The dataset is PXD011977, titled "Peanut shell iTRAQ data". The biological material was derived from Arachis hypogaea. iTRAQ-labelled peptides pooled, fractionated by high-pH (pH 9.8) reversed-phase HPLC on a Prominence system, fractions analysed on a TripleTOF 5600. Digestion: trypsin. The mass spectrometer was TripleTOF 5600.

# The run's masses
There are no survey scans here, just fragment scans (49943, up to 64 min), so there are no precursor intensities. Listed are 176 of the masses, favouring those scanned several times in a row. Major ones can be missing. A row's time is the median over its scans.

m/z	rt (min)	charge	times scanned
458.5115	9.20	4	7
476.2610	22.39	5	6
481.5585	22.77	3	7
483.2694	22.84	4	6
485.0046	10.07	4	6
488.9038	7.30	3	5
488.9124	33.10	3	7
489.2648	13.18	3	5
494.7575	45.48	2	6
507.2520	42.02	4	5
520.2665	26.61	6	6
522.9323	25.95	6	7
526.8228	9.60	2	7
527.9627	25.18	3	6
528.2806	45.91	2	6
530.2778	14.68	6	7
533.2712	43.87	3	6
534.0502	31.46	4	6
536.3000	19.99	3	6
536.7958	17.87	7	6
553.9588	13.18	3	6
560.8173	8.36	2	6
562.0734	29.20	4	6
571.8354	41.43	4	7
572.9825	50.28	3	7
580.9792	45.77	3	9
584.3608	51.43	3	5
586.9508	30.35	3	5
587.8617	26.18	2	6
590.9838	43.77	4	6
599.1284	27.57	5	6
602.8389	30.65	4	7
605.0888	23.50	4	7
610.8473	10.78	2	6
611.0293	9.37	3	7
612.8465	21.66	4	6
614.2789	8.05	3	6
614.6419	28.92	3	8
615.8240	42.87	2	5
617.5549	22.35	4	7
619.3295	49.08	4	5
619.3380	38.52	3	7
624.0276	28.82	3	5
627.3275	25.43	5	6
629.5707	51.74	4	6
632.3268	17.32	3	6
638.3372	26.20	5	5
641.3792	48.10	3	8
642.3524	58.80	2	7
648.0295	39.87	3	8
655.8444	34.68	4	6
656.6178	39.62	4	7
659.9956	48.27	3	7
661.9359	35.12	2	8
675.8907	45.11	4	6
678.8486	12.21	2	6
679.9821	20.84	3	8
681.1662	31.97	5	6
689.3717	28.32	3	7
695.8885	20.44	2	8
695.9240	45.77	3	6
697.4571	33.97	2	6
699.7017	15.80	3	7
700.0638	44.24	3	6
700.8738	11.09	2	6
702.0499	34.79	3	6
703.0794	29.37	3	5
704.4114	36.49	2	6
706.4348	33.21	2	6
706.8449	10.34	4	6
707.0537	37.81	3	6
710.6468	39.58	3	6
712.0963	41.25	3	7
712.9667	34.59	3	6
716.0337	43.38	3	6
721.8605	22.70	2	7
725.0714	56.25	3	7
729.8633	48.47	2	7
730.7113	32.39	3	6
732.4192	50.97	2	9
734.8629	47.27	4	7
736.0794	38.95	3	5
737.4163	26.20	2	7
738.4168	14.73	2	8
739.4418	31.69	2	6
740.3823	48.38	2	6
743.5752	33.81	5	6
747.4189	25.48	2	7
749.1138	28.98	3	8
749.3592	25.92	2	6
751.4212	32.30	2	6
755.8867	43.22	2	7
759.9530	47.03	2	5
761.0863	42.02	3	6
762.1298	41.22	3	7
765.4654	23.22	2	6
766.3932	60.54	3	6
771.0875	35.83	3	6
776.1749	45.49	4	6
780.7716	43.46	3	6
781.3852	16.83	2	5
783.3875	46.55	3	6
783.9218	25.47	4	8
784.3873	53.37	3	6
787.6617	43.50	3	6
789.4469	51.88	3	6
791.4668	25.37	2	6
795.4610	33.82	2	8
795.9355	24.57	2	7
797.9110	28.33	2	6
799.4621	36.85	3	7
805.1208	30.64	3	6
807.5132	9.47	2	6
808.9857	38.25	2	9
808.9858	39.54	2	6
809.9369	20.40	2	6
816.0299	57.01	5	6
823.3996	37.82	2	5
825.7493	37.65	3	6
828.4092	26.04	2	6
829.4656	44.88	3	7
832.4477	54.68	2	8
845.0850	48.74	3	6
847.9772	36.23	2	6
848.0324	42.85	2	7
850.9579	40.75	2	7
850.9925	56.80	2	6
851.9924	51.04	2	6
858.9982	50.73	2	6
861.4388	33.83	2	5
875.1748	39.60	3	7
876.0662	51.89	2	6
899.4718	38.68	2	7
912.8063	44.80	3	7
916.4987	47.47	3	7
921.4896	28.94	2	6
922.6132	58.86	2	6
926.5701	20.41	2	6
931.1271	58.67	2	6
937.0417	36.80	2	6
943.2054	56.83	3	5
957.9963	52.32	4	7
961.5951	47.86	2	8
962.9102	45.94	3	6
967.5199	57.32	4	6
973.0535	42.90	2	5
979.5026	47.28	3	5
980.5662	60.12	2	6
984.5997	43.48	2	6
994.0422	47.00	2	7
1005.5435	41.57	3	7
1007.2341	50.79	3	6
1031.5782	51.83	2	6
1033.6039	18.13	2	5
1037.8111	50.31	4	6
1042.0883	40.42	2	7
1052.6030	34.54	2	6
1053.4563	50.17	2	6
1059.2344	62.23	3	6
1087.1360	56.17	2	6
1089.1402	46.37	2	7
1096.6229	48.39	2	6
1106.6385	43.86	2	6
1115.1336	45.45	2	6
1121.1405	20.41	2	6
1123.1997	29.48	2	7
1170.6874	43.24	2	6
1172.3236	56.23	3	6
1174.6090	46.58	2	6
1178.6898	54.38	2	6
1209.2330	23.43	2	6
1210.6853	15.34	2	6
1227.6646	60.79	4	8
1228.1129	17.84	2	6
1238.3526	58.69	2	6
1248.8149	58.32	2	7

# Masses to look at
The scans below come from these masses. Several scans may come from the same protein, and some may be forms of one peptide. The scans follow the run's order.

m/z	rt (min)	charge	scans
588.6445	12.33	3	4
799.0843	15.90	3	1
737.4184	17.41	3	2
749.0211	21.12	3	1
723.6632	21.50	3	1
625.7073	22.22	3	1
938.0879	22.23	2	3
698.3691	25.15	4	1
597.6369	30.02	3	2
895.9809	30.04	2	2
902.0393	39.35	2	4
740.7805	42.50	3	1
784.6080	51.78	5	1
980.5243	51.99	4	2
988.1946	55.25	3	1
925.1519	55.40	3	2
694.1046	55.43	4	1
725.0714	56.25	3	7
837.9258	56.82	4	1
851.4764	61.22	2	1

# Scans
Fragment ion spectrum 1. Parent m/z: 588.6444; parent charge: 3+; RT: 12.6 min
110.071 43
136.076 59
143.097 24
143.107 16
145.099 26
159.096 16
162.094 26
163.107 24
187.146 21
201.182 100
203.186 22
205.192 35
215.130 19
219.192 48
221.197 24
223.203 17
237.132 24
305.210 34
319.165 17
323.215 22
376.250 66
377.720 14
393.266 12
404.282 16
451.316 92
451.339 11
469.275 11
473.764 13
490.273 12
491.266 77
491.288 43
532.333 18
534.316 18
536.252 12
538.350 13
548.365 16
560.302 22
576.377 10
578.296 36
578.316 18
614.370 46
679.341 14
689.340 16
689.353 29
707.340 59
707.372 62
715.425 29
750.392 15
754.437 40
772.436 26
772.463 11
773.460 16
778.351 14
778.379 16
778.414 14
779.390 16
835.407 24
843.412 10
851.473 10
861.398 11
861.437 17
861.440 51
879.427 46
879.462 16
Shortlist: not identified

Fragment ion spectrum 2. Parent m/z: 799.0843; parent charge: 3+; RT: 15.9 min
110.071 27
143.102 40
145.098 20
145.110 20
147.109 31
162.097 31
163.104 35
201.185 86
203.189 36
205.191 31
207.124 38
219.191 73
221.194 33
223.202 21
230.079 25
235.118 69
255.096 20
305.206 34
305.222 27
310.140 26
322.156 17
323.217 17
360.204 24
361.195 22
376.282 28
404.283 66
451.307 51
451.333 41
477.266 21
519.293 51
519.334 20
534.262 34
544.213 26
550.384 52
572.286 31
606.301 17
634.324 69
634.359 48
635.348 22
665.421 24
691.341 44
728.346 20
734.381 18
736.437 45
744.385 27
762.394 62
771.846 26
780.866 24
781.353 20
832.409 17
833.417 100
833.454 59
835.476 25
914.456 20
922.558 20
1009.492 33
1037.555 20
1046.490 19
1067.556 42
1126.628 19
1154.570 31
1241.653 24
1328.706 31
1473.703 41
Shortlist: {"[iTRAQ8plex]-VDN[Deamidated]GAAPHSGFDSVADVK[iTRAQ8plex]": 0.98}
Source protein: Major facilitator superfamily (MFS) profile domain-containing protein (Ahy_A06g030758, A0A445CXA7)
Ion assignments: 110.071 immonium H; 376.282 a(1); 404.283 b(1); 519.293 y(7)^2; 550.384 y(2); 606.301 b(10)^2; 634.324 b(3); 665.421 y(3); 728.346 b(12)-H2O^2; 736.437 y(4); 744.385 b(5)-H2O; 762.394 b(5); 771.846 b(13)-H2O^2; 780.866 b(13)^2; 833.417 b(6); 922.558 y(6); 1067.556 b(8); 1154.570 b(9); 1241.653 y(9); 1328.706 y(10); 1473.703 b(12)

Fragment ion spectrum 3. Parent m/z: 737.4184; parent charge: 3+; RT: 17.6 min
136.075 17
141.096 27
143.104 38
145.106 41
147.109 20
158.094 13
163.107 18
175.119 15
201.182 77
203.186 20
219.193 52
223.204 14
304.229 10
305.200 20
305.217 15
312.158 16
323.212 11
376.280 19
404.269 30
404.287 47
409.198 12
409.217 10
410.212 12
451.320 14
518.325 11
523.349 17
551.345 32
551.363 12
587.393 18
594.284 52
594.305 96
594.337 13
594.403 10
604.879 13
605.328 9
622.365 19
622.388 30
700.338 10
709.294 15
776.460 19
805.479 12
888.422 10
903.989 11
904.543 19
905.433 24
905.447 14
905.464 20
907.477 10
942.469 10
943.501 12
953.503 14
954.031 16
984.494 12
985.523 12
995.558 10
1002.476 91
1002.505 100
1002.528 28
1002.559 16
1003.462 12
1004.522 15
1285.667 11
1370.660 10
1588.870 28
Shortlist: {"[iTRAQ8plex]-VFAPGK[iTRAQ8plex]PPVDYQGAR": 0.99}
Source protein: protein disulfide-isomerase (Ahy_B07g088217, A0A444YDZ8)
Ion assignments: 136.075 immonium Y; 158.094 y(1)-NH3; 175.119 y(1); 312.158 internal PVD; 376.280 a(1); 404.287 b(1); 523.349 a(2); 551.345 b(2); 594.305 y(5); 594.403 a(3); 604.879 b(6)^2; 622.388 b(3); 776.460 b(5); 888.422 y(8)-NH3; 903.989 y(14)^2; 905.447 y(8); 984.494 y(9)-H2O; 1002.505 y(9); 1588.870 y(12)

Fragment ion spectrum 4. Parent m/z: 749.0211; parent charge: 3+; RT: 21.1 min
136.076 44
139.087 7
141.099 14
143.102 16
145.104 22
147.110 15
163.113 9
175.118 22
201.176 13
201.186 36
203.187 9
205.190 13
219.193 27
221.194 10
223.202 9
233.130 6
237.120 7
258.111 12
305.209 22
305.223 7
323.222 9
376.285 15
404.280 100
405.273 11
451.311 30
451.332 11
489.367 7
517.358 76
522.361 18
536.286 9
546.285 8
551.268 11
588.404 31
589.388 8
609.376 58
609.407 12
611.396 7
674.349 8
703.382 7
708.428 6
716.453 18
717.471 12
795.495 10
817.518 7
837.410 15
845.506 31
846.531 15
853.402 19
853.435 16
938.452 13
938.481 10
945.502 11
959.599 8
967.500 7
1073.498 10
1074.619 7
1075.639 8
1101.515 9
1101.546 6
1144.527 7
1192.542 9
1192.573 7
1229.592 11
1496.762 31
Shortlist: {"[iTRAQ8plex]-SSGTTDYGAYTYQELER": 0.99}
Source protein: NAD-dependent epimerase/dehydratase domain-containing protein (Ahy_A06g027525, A0A445CNY6)
Ion assignments: 136.076 immonium Y; 175.118 y(1); 305.209 cleaved tag; 546.285 y(4); 551.268 y(8)^2; 674.349 y(5); 837.410 y(6); 853.435 b(6); 938.452 y(7); 1073.498 b(8); 1101.515 y(8); 1144.527 b(9); 1229.592 y(10)

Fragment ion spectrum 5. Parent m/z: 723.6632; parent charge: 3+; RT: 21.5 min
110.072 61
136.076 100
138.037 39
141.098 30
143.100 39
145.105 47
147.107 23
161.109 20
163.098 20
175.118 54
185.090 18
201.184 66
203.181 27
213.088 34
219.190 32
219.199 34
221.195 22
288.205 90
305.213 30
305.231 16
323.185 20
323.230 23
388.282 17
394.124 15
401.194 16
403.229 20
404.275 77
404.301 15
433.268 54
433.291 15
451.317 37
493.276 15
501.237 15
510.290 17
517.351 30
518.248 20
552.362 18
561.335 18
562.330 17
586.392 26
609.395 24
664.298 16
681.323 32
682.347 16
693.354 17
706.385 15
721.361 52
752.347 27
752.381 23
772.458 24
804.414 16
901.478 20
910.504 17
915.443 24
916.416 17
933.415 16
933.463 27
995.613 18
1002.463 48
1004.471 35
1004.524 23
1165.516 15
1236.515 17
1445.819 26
Shortlist: {"[iTRAQ8plex]-QQC[Carbamidomethyl]PDAYSYAYDDLR": 0.99}
Source protein: Thaumatin-like protein (Ahy_A02g005535, A0A445E7E4)
Ion assignments: 136.076 immonium Y; 175.118 y(1); 288.205 y(2); 305.213 cleaved tag; 394.124 internal YDD; 403.229 y(3); 433.268 b(1); 501.237 y(4)-NH3; 518.248 y(4); 561.335 b(2); 664.298 y(5)-NH3; 681.323 y(5); 693.354 a(3); 721.361 b(3); 752.347 y(6); 915.443 b(5)-H2O; 916.416 b(5)-NH3; 1002.463 y(8); 1004.471 b(6); 1165.516 y(9)

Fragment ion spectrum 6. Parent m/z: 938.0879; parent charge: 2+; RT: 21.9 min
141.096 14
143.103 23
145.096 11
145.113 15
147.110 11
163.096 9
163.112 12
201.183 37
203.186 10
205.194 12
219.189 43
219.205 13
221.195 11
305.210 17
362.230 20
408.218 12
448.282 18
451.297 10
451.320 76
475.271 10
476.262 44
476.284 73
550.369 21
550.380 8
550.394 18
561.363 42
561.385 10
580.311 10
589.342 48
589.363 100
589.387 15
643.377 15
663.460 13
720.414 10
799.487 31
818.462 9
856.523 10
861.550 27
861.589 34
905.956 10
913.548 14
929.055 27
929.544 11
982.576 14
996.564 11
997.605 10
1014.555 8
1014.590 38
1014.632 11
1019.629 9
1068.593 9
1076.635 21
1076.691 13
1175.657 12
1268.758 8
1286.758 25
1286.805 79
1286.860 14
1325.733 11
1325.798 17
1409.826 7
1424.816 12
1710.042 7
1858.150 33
Shortlist: {"[iTRAQ8plex]-GNLPLGGTPTIVK[iTRAQ8plex]": 0.99}
Source protein: protein disulfide-isomerase (Ahy_B07g088217, A0A444YDZ8)
Ion assignments: 362.230 b(1); 448.282 a(2); 451.320 y(1); 476.284 b(2); 550.380 y(2); 561.363 a(3); 589.363 b(3); 663.460 y(3); 799.487 b(5); 856.523 b(6); 913.548 b(7); 996.564 b(8)-H2O; 1014.590 b(8); 1019.629 y(7); 1286.805 y(10); 1325.798 b(11); 1424.816 b(12)

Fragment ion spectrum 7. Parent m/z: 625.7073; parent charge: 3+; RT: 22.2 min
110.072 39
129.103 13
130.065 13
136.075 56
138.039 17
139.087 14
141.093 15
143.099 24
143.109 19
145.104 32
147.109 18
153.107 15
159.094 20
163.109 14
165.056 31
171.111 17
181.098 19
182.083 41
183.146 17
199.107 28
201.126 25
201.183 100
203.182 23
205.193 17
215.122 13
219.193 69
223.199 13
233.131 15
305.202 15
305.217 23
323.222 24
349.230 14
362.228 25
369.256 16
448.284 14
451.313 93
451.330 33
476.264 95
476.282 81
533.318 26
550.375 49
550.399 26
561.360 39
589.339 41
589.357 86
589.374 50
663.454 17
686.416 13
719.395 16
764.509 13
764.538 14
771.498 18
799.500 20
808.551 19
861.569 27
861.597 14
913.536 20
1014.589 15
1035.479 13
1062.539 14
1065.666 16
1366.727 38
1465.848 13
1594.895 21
The same neutral mass as scan 6, at another charge and at about the same time. Shared peaks include that scan's b(1), b(2), b(3), b(5), b(7), b(8) and y(1).
Shortlist: {"[iTRAQ8plex]-GNLPLGGTPTIVK[iTRAQ8plex]": 0.99}
Source protein: protein disulfide-isomerase (Ahy_B07g088217, A0A444YDZ8)
Ion assignments: 362.228 b(1); 448.284 a(2); 451.313 y(1); 476.282 b(2); 561.360 a(3); 589.357 b(3); 686.416 b(4); 764.509 y(4); 771.498 a(5); 799.500 b(5); 861.569 y(5); 913.536 b(7); 1014.589 b(8)

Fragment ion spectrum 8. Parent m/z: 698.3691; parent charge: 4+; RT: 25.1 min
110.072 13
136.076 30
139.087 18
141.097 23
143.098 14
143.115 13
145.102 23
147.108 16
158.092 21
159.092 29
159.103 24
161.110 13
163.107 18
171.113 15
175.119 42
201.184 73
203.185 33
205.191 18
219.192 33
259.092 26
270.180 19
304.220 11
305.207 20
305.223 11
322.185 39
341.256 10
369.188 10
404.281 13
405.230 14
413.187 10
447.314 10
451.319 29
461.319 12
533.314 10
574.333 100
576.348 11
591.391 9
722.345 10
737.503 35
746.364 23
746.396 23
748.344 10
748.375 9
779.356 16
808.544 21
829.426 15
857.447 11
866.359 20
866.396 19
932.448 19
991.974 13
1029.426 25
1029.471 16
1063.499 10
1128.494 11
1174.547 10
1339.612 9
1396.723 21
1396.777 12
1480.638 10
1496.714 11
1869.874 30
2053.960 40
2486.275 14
Shortlist: {"[iTRAQ8plex]-K[iTRAQ8plex]AITSADRFEMWGDGLQTR": 0.90}
Source protein: NAD-dependent epimerase/dehydratase domain-containing protein (Ahy_A06g027525, A0A445CNY6)
Ion assignments: 158.092 y(1)-NH3; 159.092 immonium W; 175.119 y(1); 461.319 b(3)^2; 574.333 y(5); 737.503 b(1); 808.544 b(2); 932.448 y(8); 991.974 y(17)^2; 1063.499 y(9); 1174.547 y(10)-H2O; 1339.612 y(11); 1869.874 y(16); 2053.960 y(18)

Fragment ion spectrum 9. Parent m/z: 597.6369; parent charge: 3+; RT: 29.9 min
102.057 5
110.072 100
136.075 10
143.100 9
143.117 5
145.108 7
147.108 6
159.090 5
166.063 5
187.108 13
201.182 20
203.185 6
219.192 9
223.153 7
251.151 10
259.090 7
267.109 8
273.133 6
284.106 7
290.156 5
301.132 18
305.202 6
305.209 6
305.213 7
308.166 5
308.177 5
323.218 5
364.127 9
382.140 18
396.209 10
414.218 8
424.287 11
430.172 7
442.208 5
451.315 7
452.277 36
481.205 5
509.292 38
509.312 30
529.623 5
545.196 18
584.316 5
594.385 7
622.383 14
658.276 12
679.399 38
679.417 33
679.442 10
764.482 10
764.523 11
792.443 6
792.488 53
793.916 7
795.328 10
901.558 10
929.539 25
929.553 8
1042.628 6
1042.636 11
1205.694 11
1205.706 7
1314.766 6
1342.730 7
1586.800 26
Shortlist: {"[iTRAQ8plex]-FGLGLHLYHEDVS": 0.99}
Source protein: DNA repair RAD52-like protein (Ahy_A03g015877, A0A445E1Q3)
Ion assignments: 110.072 immonium H; 136.075 immonium Y; 187.108 y(2)-H2O; 223.153 internal LH-CO; 251.151 internal LH; 267.109 internal HE; 305.213 cleaved tag; 424.287 a(1); 430.172 internal YHE; 452.277 b(1); 481.205 internal HEDV; 509.312 b(2); 545.196 internal YHED; 594.385 a(3); 622.383 b(3); 679.399 b(4); 792.488 b(5); 793.916 b(11)^2; 901.558 a(6); 929.553 b(6); 1042.636 b(7); 1205.694 b(8); 1586.800 b(11)

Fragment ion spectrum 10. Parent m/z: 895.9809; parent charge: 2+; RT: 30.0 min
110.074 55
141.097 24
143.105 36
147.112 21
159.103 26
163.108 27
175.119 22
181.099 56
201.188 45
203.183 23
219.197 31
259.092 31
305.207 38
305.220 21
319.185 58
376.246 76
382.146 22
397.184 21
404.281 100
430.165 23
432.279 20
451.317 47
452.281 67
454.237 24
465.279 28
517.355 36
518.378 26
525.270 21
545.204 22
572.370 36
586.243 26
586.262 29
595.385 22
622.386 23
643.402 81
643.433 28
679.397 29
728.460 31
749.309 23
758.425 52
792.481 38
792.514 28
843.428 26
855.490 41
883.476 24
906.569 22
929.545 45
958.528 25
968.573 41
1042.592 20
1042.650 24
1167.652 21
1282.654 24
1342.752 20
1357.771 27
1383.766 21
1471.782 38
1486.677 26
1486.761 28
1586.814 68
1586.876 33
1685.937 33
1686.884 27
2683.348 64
Same neutral mass as scan 9, at another charge and at about the same time. Recurring here: scan 9's b(1), b(3), b(4), b(5), b(6), b(7) and b(11).
Shortlist: {"[iTRAQ8plex]-FGLGLHLYHEDVS": 0.99}
Source protein: DNA repair RAD52-like protein (Ahy_A03g015877, A0A445E1Q3)
Ion assignments: 110.074 immonium H; 452.281 b(1); 465.279 b(6)^2; 586.243 y(5); 622.386 b(3); 679.397 b(4); 749.309 y(6); 792.481 b(5); 929.545 b(6); 1042.650 b(7); 1282.654 y(11); 1342.752 b(9); 1471.782 b(10); 1586.814 b(11)

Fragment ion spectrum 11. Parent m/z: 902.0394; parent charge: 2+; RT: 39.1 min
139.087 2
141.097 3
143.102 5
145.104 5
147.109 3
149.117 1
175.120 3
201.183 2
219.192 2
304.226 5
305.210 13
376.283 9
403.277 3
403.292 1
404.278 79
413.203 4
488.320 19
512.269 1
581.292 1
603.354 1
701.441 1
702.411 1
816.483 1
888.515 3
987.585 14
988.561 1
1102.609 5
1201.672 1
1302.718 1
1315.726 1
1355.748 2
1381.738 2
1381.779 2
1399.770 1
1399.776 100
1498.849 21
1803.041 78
Shortlist: {"[iTRAQ8plex]-VPTVDVSVVDLTVR": 0.99}
Source protein: Glyceraldehyde-3-phosphate dehydrogenase (Ahy_B08g088981, A0A444XWG6)
Ion assignments: 175.120 y(1); 305.210 cleaved tag; 376.283 a(1); 404.278 b(1); 413.203 internal PTVD; 488.320 y(4); 512.269 internal PTVDV; 603.354 y(5); 701.441 b(4); 702.411 y(6); 816.483 b(5); 888.515 y(8); 987.585 y(9); 1102.609 y(10); 1201.672 y(11); 1302.718 y(12); 1315.726 b(10); 1381.779 y(13)-H2O; 1399.776 y(13); 1803.041 precursor

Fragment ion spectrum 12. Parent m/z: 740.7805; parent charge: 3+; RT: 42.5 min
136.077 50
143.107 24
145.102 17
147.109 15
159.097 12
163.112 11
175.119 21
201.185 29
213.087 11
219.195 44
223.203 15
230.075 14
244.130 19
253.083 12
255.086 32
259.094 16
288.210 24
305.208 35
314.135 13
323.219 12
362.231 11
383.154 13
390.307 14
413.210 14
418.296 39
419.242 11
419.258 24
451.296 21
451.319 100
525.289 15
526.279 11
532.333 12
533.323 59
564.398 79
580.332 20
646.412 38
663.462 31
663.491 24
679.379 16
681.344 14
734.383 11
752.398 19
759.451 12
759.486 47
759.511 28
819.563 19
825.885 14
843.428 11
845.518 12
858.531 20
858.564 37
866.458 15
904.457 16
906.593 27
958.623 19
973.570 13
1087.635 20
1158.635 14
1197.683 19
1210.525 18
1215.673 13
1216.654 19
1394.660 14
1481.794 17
Shortlist: {"[iTRAQ8plex]-LDILVN[Deamidated]NAGVSGVVIK[iTRAQ8plex]": 0.75, "[iTRAQ8plex]-LDILVNN[Deamidated]AGVSGVVIK[iTRAQ8plex]": 0.20}
Too few site-determining ions to place the modification firmly.
Source protein: (+)-neomenthol dehydrogenase (Ahy_A02g009446, A0A445EH43)
Ion assignments for the first candidate: 244.130 internal GVS; 390.307 a(1); 418.296 b(1); 451.319 y(1); 533.323 b(2); 564.398 y(2); 646.412 b(3); 663.462 y(3); 759.486 b(4); 819.563 y(5); 858.564 b(5); 906.593 y(6); 973.570 b(6); 1087.635 b(7); 1197.683 b(9)-H2O; 1215.673 b(9)

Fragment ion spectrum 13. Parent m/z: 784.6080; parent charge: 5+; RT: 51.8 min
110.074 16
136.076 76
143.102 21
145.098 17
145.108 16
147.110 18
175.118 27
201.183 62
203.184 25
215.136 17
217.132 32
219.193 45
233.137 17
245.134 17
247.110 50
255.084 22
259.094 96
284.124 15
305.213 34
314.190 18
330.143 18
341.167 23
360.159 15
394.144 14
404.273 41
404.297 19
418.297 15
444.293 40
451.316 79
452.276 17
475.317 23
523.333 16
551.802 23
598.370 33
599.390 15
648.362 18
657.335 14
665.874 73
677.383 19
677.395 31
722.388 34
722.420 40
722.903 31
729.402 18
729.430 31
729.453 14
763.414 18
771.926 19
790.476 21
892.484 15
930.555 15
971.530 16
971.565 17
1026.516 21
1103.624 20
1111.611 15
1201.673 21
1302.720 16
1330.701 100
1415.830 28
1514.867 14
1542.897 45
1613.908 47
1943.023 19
Shortlist: {"[iTRAQ8plex]-VALQRDDVELVAVNDPFITTDYM[Oxidation]TYMFK[iTRAQ8plex]": 0.90}
Source protein: Glyceraldehyde-3-phosphate dehydrogenase (Ahy_B08g088981, A0A444XWG6)
Ion assignments: 136.076 immonium Y; 305.213 cleaved tag; 451.316 y(1); 475.317 b(2); 551.802 b(7)^2; 665.874 b(9)^2; 722.420 b(10)^2; 729.430 y(3); 892.484 y(4); 971.530 b(15)^2; 1201.673 b(8); 1302.720 a(9); 1330.701 b(9); 1542.897 b(11); 1613.908 b(12)

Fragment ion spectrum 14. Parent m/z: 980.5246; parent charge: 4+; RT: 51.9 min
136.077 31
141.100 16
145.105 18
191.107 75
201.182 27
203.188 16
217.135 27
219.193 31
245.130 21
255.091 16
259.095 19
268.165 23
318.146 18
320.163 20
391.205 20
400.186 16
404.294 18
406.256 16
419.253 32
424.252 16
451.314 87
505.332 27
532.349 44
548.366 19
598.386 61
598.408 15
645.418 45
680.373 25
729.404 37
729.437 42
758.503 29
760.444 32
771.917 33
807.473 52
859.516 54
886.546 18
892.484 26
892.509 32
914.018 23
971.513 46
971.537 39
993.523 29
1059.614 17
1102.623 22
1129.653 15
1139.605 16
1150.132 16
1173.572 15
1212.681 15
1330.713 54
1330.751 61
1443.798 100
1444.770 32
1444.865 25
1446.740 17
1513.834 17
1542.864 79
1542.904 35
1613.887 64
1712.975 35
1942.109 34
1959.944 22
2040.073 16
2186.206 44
Same neutral mass as scan 13, in a different charge state and at about the same time. The peaks in common include scan 13's b(9), b(11), b(12), b(15)^2, y(1), y(3) and y(4).
Shortlist: {"[iTRAQ8plex]-VALQRDDVELVAVNDPFITTDYM[Oxidation]TYMFK[iTRAQ8plex]": 0.99}
Source protein: Glyceraldehyde-3-phosphate dehydrogenase (Ahy_B08g088981, A0A444XWG6)
Ion assignments: 136.077 immonium Y; 245.130 internal PF; 451.314 y(1); 598.386 y(2); 729.437 y(3); 807.473 b(12)^2; 892.484 y(4); 914.018 b(14)^2; 971.537 b(15)^2; 993.523 y(5); 1102.623 b(7); 1150.132 b(18)^2; 1330.713 b(9); 1443.798 b(10); 1542.864 b(11); 1613.887 b(12); 1712.975 b(13); 1959.944 y(13)-H2O; 2186.206 b(17)

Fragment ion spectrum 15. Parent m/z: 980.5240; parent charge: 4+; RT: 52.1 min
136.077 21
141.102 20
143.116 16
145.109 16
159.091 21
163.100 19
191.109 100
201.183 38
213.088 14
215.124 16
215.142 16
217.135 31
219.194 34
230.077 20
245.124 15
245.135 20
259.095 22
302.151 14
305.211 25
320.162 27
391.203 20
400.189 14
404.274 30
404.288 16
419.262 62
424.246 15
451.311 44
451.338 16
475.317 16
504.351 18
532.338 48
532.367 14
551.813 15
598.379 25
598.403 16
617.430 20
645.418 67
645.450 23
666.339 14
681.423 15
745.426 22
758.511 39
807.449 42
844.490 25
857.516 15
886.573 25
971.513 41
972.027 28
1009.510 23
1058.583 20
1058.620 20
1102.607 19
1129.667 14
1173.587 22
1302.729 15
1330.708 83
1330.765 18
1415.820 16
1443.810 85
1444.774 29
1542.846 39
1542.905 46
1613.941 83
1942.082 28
The same precursor as scan 14 and at about the same time. A modification may sit on another residue here, which would move the fragments between the two sites. Shared peaks include that scan's b(7), b(9), b(10), y(1) and y(2).
Shortlist: {"[iTRAQ8plex]-VALQRDDVELVAVNDPFITTDYMTYM[Oxidation]FK[iTRAQ8plex]": 0.90}
Source protein: Glyceraldehyde-3-phosphate dehydrogenase (Ahy_B08g088981, A0A444XWG6)
Ion assignments: 136.077 immonium Y; 305.211 cleaved tag; 400.189 internal QRD; 404.274 b(1); 451.311 y(1); 475.317 b(2); 551.813 b(7)^2; 598.379 y(2); 681.423 y(3)-CH4SO; 745.426 y(3); 807.449 b(12)^2; 971.513 b(15)^2; 1009.510 y(5); 1102.607 b(7); 1302.729 a(9); 1330.708 b(9); 1443.810 b(10); 1542.905 b(11); 1613.941 b(12); 1942.082 b(15)

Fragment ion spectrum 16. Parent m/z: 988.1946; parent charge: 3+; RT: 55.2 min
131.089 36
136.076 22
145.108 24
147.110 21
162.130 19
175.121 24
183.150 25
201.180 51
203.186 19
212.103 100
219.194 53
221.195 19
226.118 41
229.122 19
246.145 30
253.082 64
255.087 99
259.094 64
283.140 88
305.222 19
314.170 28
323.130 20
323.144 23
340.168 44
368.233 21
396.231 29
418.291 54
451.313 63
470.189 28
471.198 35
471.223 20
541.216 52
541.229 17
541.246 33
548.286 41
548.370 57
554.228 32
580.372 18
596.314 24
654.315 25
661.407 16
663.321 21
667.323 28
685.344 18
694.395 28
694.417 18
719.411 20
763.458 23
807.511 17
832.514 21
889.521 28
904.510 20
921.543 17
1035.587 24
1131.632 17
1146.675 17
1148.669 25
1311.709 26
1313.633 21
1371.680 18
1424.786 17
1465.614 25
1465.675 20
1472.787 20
Shortlist: {"[Acetyl]-SEPNAIAEIPQNMTIYINNLNEK[iTRAQ8plex]": 0.99}
Source protein: RRM domain-containing protein (Ahy_B06g080555, A0A444YIA4)
Ion assignments: 136.076 immonium Y; 259.094 b(2); 283.140 internal PNA; 314.170 internal IAE; 451.313 y(1); 470.189 b(4); 471.223 internal NLNE; 541.229 b(5); 580.372 y(2); 654.315 b(6); 694.395 y(3); 904.510 y(5)-NH3; 921.543 y(5); 1035.587 y(6); 1131.632 y(7)-NH3; 1148.669 y(7); 1311.709 y(8); 1424.786 y(9)

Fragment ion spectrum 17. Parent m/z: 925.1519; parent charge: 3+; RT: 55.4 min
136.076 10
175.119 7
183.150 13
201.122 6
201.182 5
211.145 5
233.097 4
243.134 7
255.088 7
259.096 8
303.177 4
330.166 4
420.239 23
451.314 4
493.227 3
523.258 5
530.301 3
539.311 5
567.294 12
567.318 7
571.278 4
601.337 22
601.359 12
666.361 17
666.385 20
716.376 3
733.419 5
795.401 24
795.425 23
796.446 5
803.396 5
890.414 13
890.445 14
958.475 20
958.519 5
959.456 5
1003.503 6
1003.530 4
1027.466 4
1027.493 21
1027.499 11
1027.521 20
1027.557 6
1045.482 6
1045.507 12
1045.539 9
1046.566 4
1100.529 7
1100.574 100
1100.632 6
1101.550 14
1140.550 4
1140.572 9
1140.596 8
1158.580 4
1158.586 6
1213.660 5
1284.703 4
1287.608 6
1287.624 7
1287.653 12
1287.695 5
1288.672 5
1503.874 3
Shortlist: {"[iTRAQ8plex]-DFVEYSLEMAALPISSDANLQR": 0.99}
Source protein: Trafficking protein particle complex subunit 11 domain-containing protein (Ahy_A01g003821, A0A445EU04)
Ion assignments: 136.076 immonium Y; 175.119 y(1); 183.150 internal LP-CO; 201.122 internal SL; 211.145 internal LP; 243.134 internal LE; 303.177 y(2); 330.166 internal SLE; 420.239 b(1); 530.301 y(4); 539.311 a(2); 567.318 b(2); 571.278 internal PISSDA; 601.337 y(5); 666.385 b(3); 716.376 y(6); 795.425 b(4); 803.396 y(7); 890.445 y(8); 958.475 b(5); 1003.530 y(9); 1027.499 b(6)-H2O; 1045.507 b(6); 1100.574 y(10); 1140.596 b(7)-H2O; 1158.586 b(7); 1213.660 y(11); 1284.703 y(12); 1287.653 b(8)

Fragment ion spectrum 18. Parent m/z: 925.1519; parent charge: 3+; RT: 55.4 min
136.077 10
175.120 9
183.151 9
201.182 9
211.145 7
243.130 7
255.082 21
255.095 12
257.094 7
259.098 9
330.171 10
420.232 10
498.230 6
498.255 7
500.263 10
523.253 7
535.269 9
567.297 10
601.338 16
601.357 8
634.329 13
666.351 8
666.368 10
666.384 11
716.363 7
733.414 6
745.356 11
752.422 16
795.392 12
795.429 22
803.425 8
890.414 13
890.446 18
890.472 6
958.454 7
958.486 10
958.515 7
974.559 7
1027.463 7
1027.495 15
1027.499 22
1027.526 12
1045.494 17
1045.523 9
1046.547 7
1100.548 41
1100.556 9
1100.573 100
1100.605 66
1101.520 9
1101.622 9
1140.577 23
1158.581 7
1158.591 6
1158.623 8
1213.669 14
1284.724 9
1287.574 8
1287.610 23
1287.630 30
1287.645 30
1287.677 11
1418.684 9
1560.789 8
The same precursor as scan 17 and at about the same time. The peaks in common include that scan's b(7), b(8), y(1), y(5), y(6), y(8), y(10) and y(11).
Shortlist: {"[iTRAQ8plex]-DFVEYSLEMAALPISSDANLQR": 0.99}
Source protein: Trafficking protein particle complex subunit 11 domain-containing protein (Ahy_A01g003821, A0A445EU04)
Ion assignments: 136.077 immonium Y; 175.120 y(1); 420.232 b(1); 567.297 b(2); 601.338 y(5); 634.329 y(12)-NH3^2; 666.384 b(3); 716.363 y(6); 795.429 b(4); 890.446 y(8); 958.486 b(5); 1027.499 b(6)-H2O; 1045.523 b(6); 1100.573 y(10); 1140.577 b(7)-H2O; 1158.591 b(7); 1213.669 y(11); 1287.645 b(8); 1418.684 b(9)

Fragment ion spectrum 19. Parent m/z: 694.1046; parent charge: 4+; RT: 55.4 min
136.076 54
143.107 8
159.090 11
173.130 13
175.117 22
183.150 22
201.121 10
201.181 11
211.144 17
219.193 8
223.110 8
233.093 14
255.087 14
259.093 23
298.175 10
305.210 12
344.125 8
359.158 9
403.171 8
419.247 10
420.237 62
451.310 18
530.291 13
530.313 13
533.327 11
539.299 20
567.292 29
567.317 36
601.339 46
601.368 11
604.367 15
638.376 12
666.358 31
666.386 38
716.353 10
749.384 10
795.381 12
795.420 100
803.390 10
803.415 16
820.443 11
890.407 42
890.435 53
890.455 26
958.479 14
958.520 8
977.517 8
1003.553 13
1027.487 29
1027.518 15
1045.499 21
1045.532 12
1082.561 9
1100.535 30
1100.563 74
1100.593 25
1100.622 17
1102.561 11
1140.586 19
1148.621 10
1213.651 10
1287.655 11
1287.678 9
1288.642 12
The same neutral mass as scan 17, in a different charge state and at about the same time. Recurring here: scan 17's b(8), y(1), y(4), y(5), y(7), y(8), y(10) and y(11).
Shortlist: {"[iTRAQ8plex]-DFVEYSLEMAALPISSDANLQR": 0.99}
Source protein: Trafficking protein particle complex subunit 11 domain-containing protein (Ahy_A01g003821, A0A445EU04)
Ion assignments: 136.076 immonium Y; 175.117 y(1); 183.150 internal LP-CO; 201.121 internal SL; 211.144 internal LP; 298.175 internal PIS; 305.210 cleaved tag; 420.237 b(1); 530.313 y(4); 567.317 b(2); 601.339 y(5); 638.376 a(3); 666.386 b(3); 795.420 b(4); 803.390 y(7); 890.435 y(8); 958.479 b(5); 1027.518 b(6)-H2O; 1045.499 b(6); 1082.561 y(10)-H2O; 1100.563 y(10); 1140.586 b(7)-H2O; 1213.651 y(11); 1287.655 b(8)

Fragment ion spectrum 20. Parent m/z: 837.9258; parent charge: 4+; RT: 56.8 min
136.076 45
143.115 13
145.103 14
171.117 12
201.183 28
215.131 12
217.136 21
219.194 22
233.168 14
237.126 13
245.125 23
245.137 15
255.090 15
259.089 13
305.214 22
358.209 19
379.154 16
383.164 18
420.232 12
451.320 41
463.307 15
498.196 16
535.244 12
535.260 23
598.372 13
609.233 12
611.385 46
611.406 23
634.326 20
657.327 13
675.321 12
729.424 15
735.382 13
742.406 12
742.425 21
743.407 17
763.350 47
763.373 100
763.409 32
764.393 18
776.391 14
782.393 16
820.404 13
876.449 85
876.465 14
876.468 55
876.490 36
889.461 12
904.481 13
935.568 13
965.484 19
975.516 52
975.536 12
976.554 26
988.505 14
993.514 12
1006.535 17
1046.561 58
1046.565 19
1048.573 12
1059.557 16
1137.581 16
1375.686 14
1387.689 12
Shortlist: {"[iTRAQ8plex]-DDVELVAVNDPFINTDYMTYMFK[iTRAQ8plex]": 0.90}
Source protein: a variant or close relative of Glyceraldehyde-3-phosphate dehydrogenase (Ahy_B08g088981, A0A444XWG6)
Ion assignments: 136.076 immonium Y; 305.214 cleaved tag; 358.209 internal PFI; 420.232 b(1); 451.320 y(1); 535.260 b(2); 634.326 b(3); 729.424 y(3); 735.382 a(4); 763.373 b(4); 876.465 b(5); 975.536 b(6); 1046.565 b(7)

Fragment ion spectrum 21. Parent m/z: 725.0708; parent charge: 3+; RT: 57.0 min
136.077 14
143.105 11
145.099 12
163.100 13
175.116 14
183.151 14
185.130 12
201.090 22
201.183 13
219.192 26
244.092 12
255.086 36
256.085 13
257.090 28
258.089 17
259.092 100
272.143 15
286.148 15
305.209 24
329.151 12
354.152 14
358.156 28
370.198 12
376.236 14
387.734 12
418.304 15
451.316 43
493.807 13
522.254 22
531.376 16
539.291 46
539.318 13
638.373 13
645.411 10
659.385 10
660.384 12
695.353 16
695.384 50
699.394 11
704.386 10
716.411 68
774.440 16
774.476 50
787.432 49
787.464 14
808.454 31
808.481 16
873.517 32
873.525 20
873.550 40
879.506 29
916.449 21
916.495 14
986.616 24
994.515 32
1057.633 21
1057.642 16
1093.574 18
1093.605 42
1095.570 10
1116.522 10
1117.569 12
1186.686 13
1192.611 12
Shortlist: {"[iTRAQ8plex]-LINEVLAEAEAGGSGIVAR": 0.99}
Source protein: Major facilitator superfamily (MFS) profile domain-containing protein (Ahy_A06g030758, A0A445CXA7)
Ion assignments: 175.116 y(1); 305.209 cleaved tag; 418.304 b(1); 531.376 b(2); 645.411 b(3); 659.385 y(7); 716.411 y(8); 774.476 b(4); 787.432 y(9); 873.525 b(5); 916.495 y(10); 986.616 b(6); 1057.642 b(7); 1186.686 b(8)

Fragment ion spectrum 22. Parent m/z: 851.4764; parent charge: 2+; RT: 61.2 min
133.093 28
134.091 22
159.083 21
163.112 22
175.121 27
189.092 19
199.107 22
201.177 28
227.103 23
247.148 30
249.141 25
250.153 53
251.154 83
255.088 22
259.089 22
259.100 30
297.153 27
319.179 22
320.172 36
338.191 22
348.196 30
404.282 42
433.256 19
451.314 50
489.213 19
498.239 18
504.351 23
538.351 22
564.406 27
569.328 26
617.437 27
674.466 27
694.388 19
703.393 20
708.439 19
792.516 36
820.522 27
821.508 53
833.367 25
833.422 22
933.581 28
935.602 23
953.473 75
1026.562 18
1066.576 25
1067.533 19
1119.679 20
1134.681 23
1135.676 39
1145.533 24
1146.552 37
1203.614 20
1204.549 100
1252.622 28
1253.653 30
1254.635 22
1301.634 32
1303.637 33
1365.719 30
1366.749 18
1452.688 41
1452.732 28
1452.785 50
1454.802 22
Shortlist: unassigned

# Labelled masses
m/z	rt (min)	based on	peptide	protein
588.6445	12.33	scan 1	unassigned	-
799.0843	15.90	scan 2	[iTRAQ8plex]-VDN[Deamidated]GAAPHSGFDSVADVK[iTRAQ8plex]	Major facilitator superfamily (MFS) profile domain-containing protein (A0A445CXA7)
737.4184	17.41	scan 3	[iTRAQ8plex]-VFAPGK[iTRAQ8plex]PPVDYQGAR	protein disulfide-isomerase (A0A444YDZ8)
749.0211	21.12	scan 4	[iTRAQ8plex]-SSGTTDYGAYTYQELER	NAD-dependent epimerase/dehydratase domain-containing protein (A0A445CNY6)
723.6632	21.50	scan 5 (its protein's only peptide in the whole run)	[iTRAQ8plex]-QQC[Carbamidomethyl]PDAYSYAYDDLR	Thaumatin-like protein (A0A445E7E4) (rests on one peptide)
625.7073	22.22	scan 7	[iTRAQ8plex]-GNLPLGGTPTIVK[iTRAQ8plex]	protein disulfide-isomerase (A0A444YDZ8)
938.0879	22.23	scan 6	[iTRAQ8plex]-GNLPLGGTPTIVK[iTRAQ8plex]	protein disulfide-isomerase (A0A444YDZ8)
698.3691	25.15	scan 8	[iTRAQ8plex]-K[iTRAQ8plex]AITSADRFEMWGDGLQTR	NAD-dependent epimerase/dehydratase domain-containing protein (A0A445CNY6)
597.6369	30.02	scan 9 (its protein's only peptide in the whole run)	[iTRAQ8plex]-FGLGLHLYHEDVS	DNA repair RAD52-like protein (A0A445E1Q3) (rests on one peptide)
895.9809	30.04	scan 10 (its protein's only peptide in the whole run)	[iTRAQ8plex]-FGLGLHLYHEDVS	DNA repair RAD52-like protein (A0A445E1Q3) (rests on one peptide)
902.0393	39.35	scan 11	[iTRAQ8plex]-VPTVDVSVVDLTVR	Glyceraldehyde-3-phosphate dehydrogenase (A0A444XWG6)
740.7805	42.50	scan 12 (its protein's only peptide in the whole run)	[iTRAQ8plex]-LDILVN[Deamidated]NAGVSGVVIK[iTRAQ8plex] (site uncertain)	(+)-neomenthol dehydrogenase (A0A445EH43) (rests on one peptide)
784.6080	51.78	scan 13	[iTRAQ8plex]-VALQRDDVELVAVNDPFITTDYM[Oxidation]TYMFK[iTRAQ8plex]	Glyceraldehyde-3-phosphate dehydrogenase (A0A444XWG6)
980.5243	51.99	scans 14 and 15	[iTRAQ8plex]-VALQRDDVELVAVNDPFITTDYM[Oxidation]TYMFK[iTRAQ8plex]	Glyceraldehyde-3-phosphate dehydrogenase (A0A444XWG6)
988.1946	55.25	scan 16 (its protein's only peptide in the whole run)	[Acetyl]-SEPNAIAEIPQNMTIYINNLNEK[iTRAQ8plex]	RRM domain-containing protein (A0A444YIA4) (rests on one peptide)
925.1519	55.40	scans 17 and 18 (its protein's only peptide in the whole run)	[iTRAQ8plex]-DFVEYSLEMAALPISSDANLQR	Trafficking protein particle complex subunit 11 domain-containing protein (A0A445EU04) (rests on one peptide)
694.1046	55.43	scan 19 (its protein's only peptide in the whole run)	[iTRAQ8plex]-DFVEYSLEMAALPISSDANLQR	Trafficking protein particle complex subunit 11 domain-containing protein (A0A445EU04) (rests on one peptide)
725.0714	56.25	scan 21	[iTRAQ8plex]-LINEVLAEAEAGGSGIVAR	Major facilitator superfamily (MFS) profile domain-containing protein (A0A445CXA7)
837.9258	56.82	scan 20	[iTRAQ8plex]-DDVELVAVNDPFINTDYMTYMFK[iTRAQ8plex]	a variant or close relative of Glyceraldehyde-3-phosphate dehydrogenase (A0A444XWG6)
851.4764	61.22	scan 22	unassigned	-

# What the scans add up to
- Scans 2 and 21: 2 peptides of Major facilitator superfamily (MFS) profile domain-containing protein (Ahy_A06g030758, A0A445CXA7). These scans cover residues 88-105 and 190-208 of its 1181 residues.
- Scans 3, 6 and 7: 2 peptides of protein disulfide-isomerase (Ahy_B07g088217, A0A444YDZ8). These scans cover residues 111-125 and 403-415 of its 448 residues.
- Scans 4 and 8: 2 peptides of NAD-dependent epimerase/dehydratase domain-containing protein (Ahy_A06g027525, A0A445CNY6). These scans cover residues 3-19 and 224-242 of its 376 residues.
- Scans 11, 13, 14, 15 and 20: 3 peptides of Glyceraldehyde-3-phosphate dehydrogenase (Ahy_B08g088981, A0A444XWG6) or of its close relatives.